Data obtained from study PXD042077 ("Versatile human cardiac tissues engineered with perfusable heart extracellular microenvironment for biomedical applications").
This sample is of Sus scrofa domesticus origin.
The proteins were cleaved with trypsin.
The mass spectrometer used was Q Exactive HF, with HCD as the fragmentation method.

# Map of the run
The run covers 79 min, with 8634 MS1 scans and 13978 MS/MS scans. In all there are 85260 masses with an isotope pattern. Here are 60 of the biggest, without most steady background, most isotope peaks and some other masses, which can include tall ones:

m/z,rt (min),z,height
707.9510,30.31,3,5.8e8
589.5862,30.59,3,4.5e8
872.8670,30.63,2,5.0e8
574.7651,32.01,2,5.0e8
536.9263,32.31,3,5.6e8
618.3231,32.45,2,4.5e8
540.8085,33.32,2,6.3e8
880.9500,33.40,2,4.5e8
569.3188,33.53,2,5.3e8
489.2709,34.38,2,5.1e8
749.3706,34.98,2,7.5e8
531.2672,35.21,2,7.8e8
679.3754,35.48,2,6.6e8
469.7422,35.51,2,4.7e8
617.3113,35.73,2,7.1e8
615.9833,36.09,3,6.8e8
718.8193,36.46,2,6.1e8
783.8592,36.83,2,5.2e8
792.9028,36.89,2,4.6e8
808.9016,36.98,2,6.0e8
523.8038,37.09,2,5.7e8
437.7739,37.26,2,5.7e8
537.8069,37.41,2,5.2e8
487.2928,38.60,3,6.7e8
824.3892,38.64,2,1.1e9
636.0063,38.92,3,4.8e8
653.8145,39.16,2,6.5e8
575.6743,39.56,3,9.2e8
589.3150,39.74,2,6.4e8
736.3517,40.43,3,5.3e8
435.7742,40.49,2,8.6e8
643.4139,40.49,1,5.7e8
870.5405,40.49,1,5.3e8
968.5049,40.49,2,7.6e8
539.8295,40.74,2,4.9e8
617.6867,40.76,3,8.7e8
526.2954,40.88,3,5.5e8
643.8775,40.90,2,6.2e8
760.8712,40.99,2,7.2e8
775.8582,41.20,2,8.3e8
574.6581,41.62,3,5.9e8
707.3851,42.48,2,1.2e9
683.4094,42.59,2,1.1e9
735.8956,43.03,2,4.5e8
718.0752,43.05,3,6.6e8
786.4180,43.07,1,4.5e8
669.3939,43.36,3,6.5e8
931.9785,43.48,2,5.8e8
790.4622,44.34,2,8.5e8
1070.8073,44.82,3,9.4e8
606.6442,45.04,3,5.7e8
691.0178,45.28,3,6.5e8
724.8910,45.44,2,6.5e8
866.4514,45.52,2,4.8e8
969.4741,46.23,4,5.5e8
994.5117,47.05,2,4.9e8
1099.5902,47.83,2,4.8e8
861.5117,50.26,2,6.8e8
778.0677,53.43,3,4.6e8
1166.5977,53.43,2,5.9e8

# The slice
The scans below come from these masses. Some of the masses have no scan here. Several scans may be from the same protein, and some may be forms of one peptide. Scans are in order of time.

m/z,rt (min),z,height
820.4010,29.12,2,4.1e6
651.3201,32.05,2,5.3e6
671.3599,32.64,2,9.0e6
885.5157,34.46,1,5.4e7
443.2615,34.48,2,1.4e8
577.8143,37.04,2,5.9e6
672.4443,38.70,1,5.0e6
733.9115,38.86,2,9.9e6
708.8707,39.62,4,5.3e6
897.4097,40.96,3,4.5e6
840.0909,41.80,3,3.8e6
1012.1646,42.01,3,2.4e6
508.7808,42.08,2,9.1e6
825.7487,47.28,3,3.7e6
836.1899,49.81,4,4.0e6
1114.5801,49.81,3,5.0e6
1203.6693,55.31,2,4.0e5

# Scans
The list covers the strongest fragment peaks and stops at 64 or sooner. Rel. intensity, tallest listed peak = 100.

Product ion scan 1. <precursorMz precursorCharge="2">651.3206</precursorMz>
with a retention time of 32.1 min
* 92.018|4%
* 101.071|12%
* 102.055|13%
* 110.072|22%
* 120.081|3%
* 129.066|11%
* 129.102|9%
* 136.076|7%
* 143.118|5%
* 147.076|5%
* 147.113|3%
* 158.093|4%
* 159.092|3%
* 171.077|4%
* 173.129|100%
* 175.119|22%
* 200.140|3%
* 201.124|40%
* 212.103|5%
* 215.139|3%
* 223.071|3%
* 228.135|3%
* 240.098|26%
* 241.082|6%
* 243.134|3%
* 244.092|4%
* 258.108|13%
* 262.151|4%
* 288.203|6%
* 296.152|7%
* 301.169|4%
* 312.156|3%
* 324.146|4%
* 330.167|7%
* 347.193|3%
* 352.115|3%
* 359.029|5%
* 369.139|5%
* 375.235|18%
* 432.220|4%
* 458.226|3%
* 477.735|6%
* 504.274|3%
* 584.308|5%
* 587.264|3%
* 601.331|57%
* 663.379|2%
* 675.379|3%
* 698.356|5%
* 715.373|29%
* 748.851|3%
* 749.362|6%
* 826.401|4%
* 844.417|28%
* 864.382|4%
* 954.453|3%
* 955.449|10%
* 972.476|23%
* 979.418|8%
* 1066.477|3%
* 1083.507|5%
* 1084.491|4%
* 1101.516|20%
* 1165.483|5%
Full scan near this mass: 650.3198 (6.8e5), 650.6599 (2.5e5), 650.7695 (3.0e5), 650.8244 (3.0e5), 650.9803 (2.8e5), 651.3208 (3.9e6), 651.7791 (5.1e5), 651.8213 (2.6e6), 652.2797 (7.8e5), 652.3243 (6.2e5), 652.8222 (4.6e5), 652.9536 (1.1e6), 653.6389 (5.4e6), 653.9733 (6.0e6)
First choice: SLEQENPESLR
Est. probability: 99%
Next best: none
Protein: Nestin (NES, I3LNY6)
Peak labels: 173.129: a2, 601.331: y5, 201.124: b2, 715.373: y6, 844.417: y7, 240.098: int. EQ-H2O, 972.476: y8, 175.119: y1, 1101.516: y9, 375.235: y3, 102.055: immonium E, 258.108: int. EQ, 101.071: immonium Q, 955.449: y8-NH3, 330.167: b3, 288.203: y2, 477.735: y8-H2O^2, 212.103: int. NP, 1083.507: y9-H2O, 584.308: y5-NH3, 301.169: y5^2, 1084.491: y9-NH3, 826.401: y7-H2O, 158.093: y1-NH3, 244.092: int. EN, 504.274: y4, 312.156: b3-H2O, 243.134: int. LE, 458.226: b4, 587.264: b5, 215.139: int. LE-CO

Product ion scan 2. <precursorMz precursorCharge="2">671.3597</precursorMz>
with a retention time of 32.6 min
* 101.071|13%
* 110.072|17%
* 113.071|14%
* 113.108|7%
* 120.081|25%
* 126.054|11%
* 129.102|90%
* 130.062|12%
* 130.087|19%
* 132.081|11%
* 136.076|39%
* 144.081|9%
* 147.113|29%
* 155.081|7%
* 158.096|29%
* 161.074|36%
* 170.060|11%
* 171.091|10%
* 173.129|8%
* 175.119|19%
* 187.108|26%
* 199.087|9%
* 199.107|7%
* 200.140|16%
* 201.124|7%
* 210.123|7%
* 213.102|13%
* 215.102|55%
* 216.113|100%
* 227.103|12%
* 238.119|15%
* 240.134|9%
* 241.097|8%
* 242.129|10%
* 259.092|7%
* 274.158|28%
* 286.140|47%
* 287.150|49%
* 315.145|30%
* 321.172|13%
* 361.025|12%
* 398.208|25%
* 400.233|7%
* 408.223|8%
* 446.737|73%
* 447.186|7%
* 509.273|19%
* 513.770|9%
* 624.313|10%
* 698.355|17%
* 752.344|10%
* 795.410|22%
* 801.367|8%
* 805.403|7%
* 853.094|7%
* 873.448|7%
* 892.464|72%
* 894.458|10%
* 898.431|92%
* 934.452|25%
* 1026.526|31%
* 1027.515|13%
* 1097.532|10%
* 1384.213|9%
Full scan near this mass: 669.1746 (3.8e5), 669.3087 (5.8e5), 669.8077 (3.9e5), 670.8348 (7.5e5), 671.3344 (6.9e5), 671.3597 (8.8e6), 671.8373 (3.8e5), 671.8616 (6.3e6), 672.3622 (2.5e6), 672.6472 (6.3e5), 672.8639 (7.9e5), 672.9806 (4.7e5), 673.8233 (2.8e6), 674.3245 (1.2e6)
First choice: no confident match

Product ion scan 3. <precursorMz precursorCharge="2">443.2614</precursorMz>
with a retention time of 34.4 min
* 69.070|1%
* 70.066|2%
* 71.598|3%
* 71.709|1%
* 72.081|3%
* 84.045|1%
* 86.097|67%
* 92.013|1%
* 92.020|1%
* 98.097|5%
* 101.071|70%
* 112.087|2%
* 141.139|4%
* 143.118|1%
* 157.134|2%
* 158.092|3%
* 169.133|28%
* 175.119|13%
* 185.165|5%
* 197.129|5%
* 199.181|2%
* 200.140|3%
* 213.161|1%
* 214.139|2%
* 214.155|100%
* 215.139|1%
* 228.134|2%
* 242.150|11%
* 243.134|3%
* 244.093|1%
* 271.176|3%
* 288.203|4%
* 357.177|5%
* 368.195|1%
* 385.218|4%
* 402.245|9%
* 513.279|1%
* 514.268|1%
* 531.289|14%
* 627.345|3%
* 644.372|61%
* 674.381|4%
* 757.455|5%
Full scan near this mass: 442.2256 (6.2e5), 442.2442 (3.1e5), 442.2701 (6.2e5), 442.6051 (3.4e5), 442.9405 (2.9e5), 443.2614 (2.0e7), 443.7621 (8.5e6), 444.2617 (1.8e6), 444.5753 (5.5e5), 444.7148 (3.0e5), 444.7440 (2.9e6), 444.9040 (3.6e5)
First choice: GALLDQIR
Est. probability: 98%
Next best: none
Protein: Actin nucleation-promoting factor WAS (WAS, A0A0B8RT02)
Peak labels: 214.155: a3, 101.071: a2, 86.097: immonium L/I, 644.372: y5, 531.289: y4, 175.119: y1, 242.150: b3, 357.177: int. LDQ, 757.455: y6, 288.203: y2, 158.092: y1-NH3, 271.176: y2-NH3, 627.345: y5-NH3, 112.087: immonium R-NH3, 84.045: immonium Q-NH3, 244.093: int. DQ, 513.279: y4-H2O

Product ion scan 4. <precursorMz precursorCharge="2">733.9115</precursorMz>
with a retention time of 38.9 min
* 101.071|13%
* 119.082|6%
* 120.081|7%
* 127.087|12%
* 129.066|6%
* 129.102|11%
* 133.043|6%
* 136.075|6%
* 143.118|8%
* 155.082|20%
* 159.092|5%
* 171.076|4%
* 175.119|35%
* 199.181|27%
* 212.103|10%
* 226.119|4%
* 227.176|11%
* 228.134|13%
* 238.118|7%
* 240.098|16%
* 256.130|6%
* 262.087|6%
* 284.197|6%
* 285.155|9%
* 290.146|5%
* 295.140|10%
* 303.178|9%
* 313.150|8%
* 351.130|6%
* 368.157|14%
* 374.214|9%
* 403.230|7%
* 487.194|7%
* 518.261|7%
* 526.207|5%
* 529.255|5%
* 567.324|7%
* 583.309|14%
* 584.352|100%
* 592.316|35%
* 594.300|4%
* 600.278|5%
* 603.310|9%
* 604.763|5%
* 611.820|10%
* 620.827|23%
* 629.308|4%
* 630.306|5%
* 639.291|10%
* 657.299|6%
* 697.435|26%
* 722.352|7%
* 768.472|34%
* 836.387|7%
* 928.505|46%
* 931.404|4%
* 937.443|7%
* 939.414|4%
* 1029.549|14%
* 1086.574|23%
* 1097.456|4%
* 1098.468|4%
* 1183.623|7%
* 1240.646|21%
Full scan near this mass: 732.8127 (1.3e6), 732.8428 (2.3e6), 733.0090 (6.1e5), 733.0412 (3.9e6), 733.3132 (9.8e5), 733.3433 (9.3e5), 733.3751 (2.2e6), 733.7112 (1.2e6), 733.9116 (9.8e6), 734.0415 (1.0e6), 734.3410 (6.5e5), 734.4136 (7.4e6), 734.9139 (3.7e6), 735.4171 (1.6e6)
First choice: LLGPGTC(cam)ALPLAQR
Est. probability: 99%
Next best: none
Protein: Latent-transforming growth factor beta-binding protein 2 (LTBP2, A0A8D0YVI7)
Peak labels: 584.352: y5, 928.505: y8, 592.316: y11^2, 175.119: y1, 768.472: y7, 199.181: a2, 697.435: y6, 1086.574: y10, 620.827: y12^2, 1240.646: y12, 155.082: int. GP, 1029.549: y9, 583.309: y11-H2O^2, 101.071: immonium Q, 127.087: int. GP-CO, 227.176: b2, 212.103: int. GPG, 611.820: y12-H2O^2, 374.214: y3, 303.178: y2, 313.150: int. GPGT, 1183.623: y11, 567.324: y5-NH3, 238.118: int. PGT-H2O, 487.194: int. PGTC(cam)A, 256.130: int. PGT, 262.087: int. TC(cam), 133.043: immonium C(cam), 284.197: b3, 600.278: int. PGTC(cam)AL

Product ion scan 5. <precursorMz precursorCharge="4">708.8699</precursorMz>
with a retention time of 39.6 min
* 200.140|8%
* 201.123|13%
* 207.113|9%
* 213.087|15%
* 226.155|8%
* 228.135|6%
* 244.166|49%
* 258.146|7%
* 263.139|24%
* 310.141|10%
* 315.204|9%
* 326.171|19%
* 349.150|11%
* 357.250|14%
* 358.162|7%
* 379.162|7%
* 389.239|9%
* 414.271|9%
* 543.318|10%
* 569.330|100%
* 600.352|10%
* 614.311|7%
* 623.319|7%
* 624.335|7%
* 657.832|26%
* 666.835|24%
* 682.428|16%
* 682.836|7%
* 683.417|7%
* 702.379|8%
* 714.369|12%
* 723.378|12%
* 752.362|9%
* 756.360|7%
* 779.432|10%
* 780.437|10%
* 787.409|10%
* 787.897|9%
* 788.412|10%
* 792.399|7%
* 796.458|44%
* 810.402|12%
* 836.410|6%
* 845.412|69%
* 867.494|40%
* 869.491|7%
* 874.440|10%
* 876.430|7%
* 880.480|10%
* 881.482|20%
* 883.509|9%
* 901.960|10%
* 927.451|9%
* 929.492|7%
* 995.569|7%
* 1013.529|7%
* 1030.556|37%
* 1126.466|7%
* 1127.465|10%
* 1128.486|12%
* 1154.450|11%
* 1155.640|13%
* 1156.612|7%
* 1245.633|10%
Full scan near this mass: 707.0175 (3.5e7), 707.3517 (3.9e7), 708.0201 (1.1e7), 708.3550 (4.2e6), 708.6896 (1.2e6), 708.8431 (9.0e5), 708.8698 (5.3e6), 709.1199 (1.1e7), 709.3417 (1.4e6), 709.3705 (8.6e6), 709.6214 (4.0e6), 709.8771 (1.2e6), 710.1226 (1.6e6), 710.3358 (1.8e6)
First choice: SVKVEKEETSGASIEDIYANIPDLPK
Est. probability: 99%
Next best: none
Protein: Palmdelphin (PALMD, Q2MJV9)
Peak labels: 569.330: y5, 845.412: b16^2, 244.166: y2, 796.458: y7, 867.494: y8, 657.832: b13-H2O^2, 666.835: b13^2, 326.171: int. IPD, 213.087: int. PD, 357.250: y3, 201.123: int. SI, 723.378: b14^2, 714.369: b14-H2O^2, 349.150: int. YAN, 1245.633: b12, 543.318: b5, 779.432: y7-NH3, 901.960: b17^2, 414.271: b4, 787.897: b15^2, 315.204: b3, 226.155: y2-H2O, 200.140: int. NI-CO, 358.162: int. IED, 258.146: int. EK, 623.319: b12^2, 929.492: b8, 614.311: b12-H2O^2, 836.410: b16-H2O^2, 228.135: int. NI

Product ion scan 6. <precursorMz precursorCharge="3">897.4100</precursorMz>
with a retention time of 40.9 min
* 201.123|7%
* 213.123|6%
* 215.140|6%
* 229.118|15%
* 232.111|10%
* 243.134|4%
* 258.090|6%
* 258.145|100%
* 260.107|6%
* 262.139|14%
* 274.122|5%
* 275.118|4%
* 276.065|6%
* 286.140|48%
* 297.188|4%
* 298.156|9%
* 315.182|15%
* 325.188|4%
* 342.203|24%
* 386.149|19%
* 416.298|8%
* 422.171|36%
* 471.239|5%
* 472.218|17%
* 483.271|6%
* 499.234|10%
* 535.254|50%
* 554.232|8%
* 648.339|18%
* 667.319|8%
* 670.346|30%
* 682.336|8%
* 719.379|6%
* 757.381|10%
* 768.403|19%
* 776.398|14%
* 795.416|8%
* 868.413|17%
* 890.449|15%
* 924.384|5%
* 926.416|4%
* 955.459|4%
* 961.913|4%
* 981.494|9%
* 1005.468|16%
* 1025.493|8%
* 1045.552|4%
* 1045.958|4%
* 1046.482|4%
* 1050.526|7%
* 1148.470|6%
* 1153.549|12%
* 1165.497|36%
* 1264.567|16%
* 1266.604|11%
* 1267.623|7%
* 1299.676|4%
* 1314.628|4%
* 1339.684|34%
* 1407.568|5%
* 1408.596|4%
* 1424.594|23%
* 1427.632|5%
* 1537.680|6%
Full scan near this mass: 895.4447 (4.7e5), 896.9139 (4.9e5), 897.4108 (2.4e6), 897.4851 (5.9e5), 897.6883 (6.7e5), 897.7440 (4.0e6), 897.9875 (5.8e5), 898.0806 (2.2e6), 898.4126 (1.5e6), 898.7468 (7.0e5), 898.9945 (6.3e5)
First choice: (cam)-DIWKPAPC(cam)QIC(cam)VC(cam)DNGAILC(cam)DK
Est. probability: 65%
Next best: none
Protein: Collagen type V alpha 2 chain (COL5A2, A0A8D0XNT6), if the peptide is right
Peak labels: 258.145: a2, 535.254: y4, 286.140: b2, 1165.497: y10, 422.171: y3, 1424.594: y12, 768.403: b6, 386.149: int. PC(cam)Q, 648.339: y5, 472.218: b3, 1264.567: y11, 1005.468: y9, 315.182: int. WK, 890.449: y8, 776.398: y7, 262.139: y2, 1153.549: b9, 499.234: int. PC(cam)QI, 232.111: int. C(cam)V-CO, 667.319: int. PAPC(cam)QI, 1025.493: b8, 719.379: y6, 1537.680: y13, 1148.470: y10-NH3, 483.271: int. WKPA, 276.065: int. C(cam)D, 258.090: int. PC(cam), 260.107: int. C(cam)V, 1407.568: y12-NH3, 274.122: int. IC(cam), 961.913: y16^2, 1045.958: y18^2

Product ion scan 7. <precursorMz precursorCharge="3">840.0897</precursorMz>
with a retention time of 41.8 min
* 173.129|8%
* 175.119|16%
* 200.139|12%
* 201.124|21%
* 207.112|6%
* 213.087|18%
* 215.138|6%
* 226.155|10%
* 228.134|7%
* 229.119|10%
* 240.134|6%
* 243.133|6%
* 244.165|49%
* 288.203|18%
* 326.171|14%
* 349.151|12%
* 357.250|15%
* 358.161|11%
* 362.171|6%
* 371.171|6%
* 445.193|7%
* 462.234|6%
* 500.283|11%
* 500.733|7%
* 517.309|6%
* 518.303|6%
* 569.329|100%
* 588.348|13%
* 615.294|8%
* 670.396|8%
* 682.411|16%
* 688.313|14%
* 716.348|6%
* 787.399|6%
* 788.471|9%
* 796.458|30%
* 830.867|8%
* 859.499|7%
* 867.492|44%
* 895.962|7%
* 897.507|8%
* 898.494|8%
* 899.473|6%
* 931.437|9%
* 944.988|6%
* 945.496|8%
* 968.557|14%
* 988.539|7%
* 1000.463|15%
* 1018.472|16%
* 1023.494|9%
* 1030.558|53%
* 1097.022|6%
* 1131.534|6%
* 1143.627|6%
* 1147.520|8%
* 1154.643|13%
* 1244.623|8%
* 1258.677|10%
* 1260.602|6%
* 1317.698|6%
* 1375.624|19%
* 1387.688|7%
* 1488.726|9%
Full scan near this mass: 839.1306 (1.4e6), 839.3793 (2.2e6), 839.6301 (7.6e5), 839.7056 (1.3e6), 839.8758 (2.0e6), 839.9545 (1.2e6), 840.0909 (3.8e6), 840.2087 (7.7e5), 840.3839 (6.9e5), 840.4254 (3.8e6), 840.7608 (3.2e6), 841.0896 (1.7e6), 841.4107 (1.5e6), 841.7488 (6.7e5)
Compared with scan 5, this peptide measures about 314.20 Da lighter. The peaks in common include that scan's y2, y3, y5, y7 and y8. Shifted by that mass, divided by the ion's charge: that scan's b5 to 229.119 (b2 here), b8 to 615.294 (b5 here), b12 to 931.437 (b9 here), b16^2 to 688.313 (b13^2 here).
First choice: VEKEETSGASIEDIYANIPDLPK
Est. probability: 99%
Next best: none
Protein: Palmdelphin (PALMD, Q2MJV9)
Peak labels: 569.329: y5, 1030.558: y9, 244.165: y2, 867.492: y8, 796.458: y7, 201.124: a2, 1375.624: b13, 213.087: int. PD, 682.411: y6, 1018.472: b10, 357.250: y3, 1000.463: b10-H2O, 326.171: int. IPD, 688.313: b13^2, 349.151: int. YAN, 200.139: int. NI-CO, 358.161: int. IED, 1258.677: y11, 226.155: y2-H2O, 229.119: b2, 931.437: b9, 1488.726: b14, 615.294: b5, 1387.688: y12, 445.193: int. SIED, 228.134: int. NI, 500.733: b10-H2O^2, 1143.627: y10, 1260.602: b12, 243.133: int. IE, 716.348: b6, 1131.534: b11, 215.138: int. IE-CO, 462.234: int. IYAN

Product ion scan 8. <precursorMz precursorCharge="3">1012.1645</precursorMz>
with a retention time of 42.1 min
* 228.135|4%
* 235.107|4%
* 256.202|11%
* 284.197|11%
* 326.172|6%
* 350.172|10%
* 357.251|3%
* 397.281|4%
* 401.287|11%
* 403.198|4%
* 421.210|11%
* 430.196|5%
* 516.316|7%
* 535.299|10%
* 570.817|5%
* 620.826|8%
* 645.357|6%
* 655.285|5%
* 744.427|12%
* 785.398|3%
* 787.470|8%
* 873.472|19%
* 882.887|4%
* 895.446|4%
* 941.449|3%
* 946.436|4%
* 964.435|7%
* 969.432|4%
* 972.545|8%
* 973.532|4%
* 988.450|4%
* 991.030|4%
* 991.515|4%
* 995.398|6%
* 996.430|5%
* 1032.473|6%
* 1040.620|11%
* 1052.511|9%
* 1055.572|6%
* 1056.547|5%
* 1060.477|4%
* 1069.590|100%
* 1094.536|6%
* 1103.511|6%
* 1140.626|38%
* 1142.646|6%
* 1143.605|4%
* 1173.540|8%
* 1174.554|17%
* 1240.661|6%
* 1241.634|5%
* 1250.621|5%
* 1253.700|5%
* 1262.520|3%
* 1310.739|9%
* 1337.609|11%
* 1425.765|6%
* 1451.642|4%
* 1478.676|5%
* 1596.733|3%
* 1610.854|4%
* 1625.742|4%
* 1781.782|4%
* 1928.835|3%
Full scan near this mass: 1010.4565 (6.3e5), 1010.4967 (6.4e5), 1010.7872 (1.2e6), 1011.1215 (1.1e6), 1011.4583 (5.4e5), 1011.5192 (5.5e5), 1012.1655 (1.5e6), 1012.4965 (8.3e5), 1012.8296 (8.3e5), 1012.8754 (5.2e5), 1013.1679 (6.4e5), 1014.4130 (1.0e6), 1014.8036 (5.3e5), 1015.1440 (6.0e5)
First choice: SVYAVSSNHSAAYNGTDGLAPVEVEDLLR
Est. probability: 99%
Next best: none
Protein: Palmdelphin (PALMD, Q2MJV9)
Peak labels: 1069.590: y9, 1140.626: y10, 873.472: y7, 1174.554: b12, 744.427: y6, 401.287: y3, 421.210: b4, 1337.609: b13, 350.172: b3, 535.299: y9^2, 1310.739: y12, 972.545: y8, 516.316: y4, 326.172: int. PVE, 645.357: y5, 1032.473: b10, 1425.765: y13, 1103.511: b11, 1253.700: y11, 570.817: y10^2, 1451.642: b14, 235.107: int. YA, 1781.782: b18, 882.887: b18-NH3^2, 403.198: b4-H2O

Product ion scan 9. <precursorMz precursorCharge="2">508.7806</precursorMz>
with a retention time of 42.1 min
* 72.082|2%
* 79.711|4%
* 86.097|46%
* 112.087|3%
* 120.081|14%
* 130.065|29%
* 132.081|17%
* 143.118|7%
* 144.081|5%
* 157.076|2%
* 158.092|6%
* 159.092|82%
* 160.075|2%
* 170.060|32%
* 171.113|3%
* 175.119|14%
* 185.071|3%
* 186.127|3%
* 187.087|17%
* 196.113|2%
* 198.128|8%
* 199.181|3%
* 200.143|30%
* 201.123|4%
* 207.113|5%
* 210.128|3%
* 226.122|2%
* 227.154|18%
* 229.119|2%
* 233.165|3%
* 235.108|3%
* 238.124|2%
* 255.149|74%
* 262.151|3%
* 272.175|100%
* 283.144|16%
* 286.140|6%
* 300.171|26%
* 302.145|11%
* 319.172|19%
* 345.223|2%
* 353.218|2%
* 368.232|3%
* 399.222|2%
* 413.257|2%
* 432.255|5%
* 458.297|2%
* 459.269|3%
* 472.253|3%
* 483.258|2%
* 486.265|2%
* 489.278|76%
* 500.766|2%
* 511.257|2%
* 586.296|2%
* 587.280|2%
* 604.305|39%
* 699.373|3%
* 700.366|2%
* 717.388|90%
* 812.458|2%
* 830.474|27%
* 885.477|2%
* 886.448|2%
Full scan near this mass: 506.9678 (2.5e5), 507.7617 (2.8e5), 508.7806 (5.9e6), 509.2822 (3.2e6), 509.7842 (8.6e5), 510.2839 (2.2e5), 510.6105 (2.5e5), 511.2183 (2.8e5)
First choice: WLLDGIGSR
Est. probability: 99%
Next best: none
Protein: Palmdelphin (PALMD, Q2MJV9)
Peak labels: 272.175: a2, 717.388: y7, 159.092: immonium W, 489.278: y5, 86.097: immonium L/I, 604.305: y6, 830.474: y8, 300.171: b2, 319.172: y3, 175.119: y1, 302.145: y3-NH3, 143.118: int. GI-CO, 286.140: int. LDG, 158.092: y1-NH3, 432.255: y4, 201.123: int. LD-CO, 472.253: y5-NH3, 112.087: immonium R-NH3, 262.151: y2, 171.113: int. GI, 699.373: y7-H2O, 587.280: y6-NH3, 413.257: b3, 229.119: int. LD, 700.366: y7-NH3, 812.458: y8-H2O, 586.296: y6-H2O, 399.222: int. LLDG

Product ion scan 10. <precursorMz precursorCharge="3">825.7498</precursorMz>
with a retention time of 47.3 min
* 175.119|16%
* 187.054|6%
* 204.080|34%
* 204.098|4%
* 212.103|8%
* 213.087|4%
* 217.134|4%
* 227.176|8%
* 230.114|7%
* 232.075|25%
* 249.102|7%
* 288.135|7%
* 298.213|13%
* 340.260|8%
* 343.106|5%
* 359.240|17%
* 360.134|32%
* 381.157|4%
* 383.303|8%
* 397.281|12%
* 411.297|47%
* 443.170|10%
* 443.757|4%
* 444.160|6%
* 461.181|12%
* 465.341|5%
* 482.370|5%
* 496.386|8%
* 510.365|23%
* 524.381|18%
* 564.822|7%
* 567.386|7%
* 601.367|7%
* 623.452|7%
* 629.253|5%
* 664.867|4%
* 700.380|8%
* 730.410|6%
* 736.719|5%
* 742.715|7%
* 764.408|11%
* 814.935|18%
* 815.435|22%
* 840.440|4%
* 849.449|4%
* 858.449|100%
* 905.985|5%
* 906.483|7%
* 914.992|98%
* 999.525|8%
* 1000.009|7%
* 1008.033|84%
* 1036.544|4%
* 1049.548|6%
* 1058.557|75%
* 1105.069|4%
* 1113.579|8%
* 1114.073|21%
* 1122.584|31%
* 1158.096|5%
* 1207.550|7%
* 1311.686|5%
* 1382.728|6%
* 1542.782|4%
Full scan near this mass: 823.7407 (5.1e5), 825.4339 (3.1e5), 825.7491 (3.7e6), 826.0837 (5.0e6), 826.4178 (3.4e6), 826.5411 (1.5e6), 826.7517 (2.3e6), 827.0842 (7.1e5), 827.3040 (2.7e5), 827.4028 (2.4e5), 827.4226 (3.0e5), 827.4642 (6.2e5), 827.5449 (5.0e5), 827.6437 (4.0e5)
First choice: C(cam)AQTWLSTQAAELERELEALR
Est. probability: 99%
Next best: none
Protein: Nestin (NES, I3LNY6)
Peak labels: 858.449: y15^2, 914.992: y16^2, 1008.033: y17^2, 1058.557: y18^2, 204.080: a2, 360.134: b3, 1122.584: y19^2, 232.075: b2, 815.435: y14^2 M+1, 1114.073: y19-NH3^2, 814.935: y14^2, 359.240: y3, 175.119: y1, 461.181: b4, 764.408: y13^2, 443.170: b4-H2O, 1113.579: y19-H2O^2, 700.380: y12^2, 999.525: y17-NH3^2, 212.103: int. QT-H2O, 564.822: y9^2, 288.135: int. TW, 601.367: y5, 230.114: int. QT, 906.483: y16-NH3^2, 444.160: b4-NH3, 730.410: y6, 1049.548: y18-H2O^2, 1382.728: y12-NH3, 905.985: y16-H2O^2, 1158.096: y20^2, 1311.686: y11-NH3, 629.253: b5-H2O, 343.106: b3-NH3, 849.449: y15-H2O^2, 664.867: y11^2, 443.757: y7^2

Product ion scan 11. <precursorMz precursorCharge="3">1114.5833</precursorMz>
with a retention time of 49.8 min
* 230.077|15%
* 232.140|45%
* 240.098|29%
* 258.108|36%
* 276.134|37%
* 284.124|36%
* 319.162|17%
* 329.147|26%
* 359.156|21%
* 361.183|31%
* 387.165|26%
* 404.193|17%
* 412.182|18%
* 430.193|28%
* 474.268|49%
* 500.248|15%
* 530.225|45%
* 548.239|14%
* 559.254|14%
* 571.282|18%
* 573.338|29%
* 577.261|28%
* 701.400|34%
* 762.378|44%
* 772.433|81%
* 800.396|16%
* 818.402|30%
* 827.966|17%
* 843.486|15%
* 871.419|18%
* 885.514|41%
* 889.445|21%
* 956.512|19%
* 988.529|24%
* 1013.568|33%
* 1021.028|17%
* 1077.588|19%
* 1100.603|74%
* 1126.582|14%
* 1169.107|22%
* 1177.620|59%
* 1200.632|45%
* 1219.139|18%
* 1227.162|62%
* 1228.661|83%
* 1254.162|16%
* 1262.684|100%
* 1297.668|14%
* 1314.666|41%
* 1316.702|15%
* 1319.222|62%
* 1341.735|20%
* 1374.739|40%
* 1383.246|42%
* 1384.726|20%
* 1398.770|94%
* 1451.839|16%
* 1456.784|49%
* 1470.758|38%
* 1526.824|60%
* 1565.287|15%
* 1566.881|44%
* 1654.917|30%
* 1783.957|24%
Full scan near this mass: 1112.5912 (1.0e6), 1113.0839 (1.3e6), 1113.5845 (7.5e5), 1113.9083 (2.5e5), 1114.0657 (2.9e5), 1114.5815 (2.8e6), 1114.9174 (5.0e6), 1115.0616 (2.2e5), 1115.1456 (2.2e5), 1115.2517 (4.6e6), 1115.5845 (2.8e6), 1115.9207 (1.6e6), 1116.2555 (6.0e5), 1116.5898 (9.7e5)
First choice: ATEQFQLAVEALEQEKQGLQSQIAQVLEGR
Est. probability: 99%
Next best: none
Protein: Nestin (NES, I3LNY6)
Peak labels: 1262.684: y23^2, 1398.770: y13, 1228.661: y11, 772.433: y7, 1100.603: y10, 1319.222: y24^2, 1227.162: y22^2, 1526.824: y14, 1177.620: y21^2, 1456.784: y26^2, 474.268: y4, 232.140: y2, 1383.246: y25^2, 885.514: y8, 1374.739: y25-NH3^2, 276.134: int. QF, 258.108: int. EQ, 284.124: b3-H2O, 701.400: y6, 1013.568: y9, 361.183: y3, 818.402: b7, 1654.917: y15, 240.098: int. EQ-H2O, 573.338: y5, 577.261: b5, 430.193: b4, 988.529: b9, 1783.957: y16, 1169.107: y21-NH3^2, 359.156: int. TEQ, 889.445: b8, 1341.735: y12, 1077.588: y19^2, 956.512: y17^2, 412.182: b4-H2O, 871.419: b8-H2O, 827.966: y15^2, 404.193: int. QFQ, 1021.028: y18^2, 1254.162: y23-NH3^2, 800.396: b7-H2O, 559.254: b5-H2O

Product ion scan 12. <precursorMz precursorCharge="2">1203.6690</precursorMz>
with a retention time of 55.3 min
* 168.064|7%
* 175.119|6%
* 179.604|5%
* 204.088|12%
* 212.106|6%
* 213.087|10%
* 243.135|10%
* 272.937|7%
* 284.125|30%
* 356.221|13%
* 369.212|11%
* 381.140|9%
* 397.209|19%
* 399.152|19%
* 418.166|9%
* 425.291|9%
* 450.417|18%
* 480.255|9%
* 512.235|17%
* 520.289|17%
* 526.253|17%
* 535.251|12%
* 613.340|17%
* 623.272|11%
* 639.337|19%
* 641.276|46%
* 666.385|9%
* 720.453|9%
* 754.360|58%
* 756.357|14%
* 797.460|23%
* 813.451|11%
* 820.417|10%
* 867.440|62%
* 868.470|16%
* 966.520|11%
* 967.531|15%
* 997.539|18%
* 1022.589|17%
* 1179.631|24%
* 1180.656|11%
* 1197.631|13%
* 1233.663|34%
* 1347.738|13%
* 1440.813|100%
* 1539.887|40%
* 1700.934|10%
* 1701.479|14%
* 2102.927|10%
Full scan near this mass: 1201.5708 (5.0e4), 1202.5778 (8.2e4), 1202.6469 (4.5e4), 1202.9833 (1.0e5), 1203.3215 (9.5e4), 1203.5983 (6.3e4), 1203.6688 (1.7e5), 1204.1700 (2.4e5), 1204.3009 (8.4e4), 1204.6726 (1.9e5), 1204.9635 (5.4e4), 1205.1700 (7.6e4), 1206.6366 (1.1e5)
First choice: unknown

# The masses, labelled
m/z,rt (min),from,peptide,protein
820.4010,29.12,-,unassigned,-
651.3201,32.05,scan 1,SLEQENPESLR,NES
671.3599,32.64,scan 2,unassigned,-
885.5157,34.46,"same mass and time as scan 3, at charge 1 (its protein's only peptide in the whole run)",GALLDQIR,WAS (rests on one peptide)
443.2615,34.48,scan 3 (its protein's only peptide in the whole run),GALLDQIR,WAS (rests on one peptide)
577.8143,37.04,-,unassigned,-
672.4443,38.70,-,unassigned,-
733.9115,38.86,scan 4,LLGPGTC(cam)ALPLAQR,LTBP2
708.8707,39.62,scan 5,SVKVEKEETSGASIEDIYANIPDLPK,PALMD
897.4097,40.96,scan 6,(cam)-DIWKPAPC(cam)QIC(cam)VC(cam)DNGAILC(cam)DK (uncertain),"COL5A2, if the peptide is right"
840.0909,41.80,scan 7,VEKEETSGASIEDIYANIPDLPK,PALMD
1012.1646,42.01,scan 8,SVYAVSSNHSAAYNGTDGLAPVEVEDLLR,PALMD
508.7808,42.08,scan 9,WLLDGIGSR,PALMD
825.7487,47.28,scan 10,C(cam)AQTWLSTQAAELERELEALR,NES
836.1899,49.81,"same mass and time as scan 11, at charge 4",ATEQFQLAVEALEQEKQGLQSQIAQVLEGR,NES
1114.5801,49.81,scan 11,ATEQFQLAVEALEQEKQGLQSQIAQVLEGR,NES
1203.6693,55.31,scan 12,unassigned,-

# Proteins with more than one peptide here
- Scans 1, 10 and 11: 3 peptides of Nestin (NES, I3LNY6). These scans cover residues 243-263, 378-407 and 693-703 of its 1764 residues.
- Scans 5, 7, 8 and 9: 4 peptides of Palmdelphin (PALMD, Q2MJV9). These scans cover residues 50-58, 123-148 and 216-244 of its 551 residues.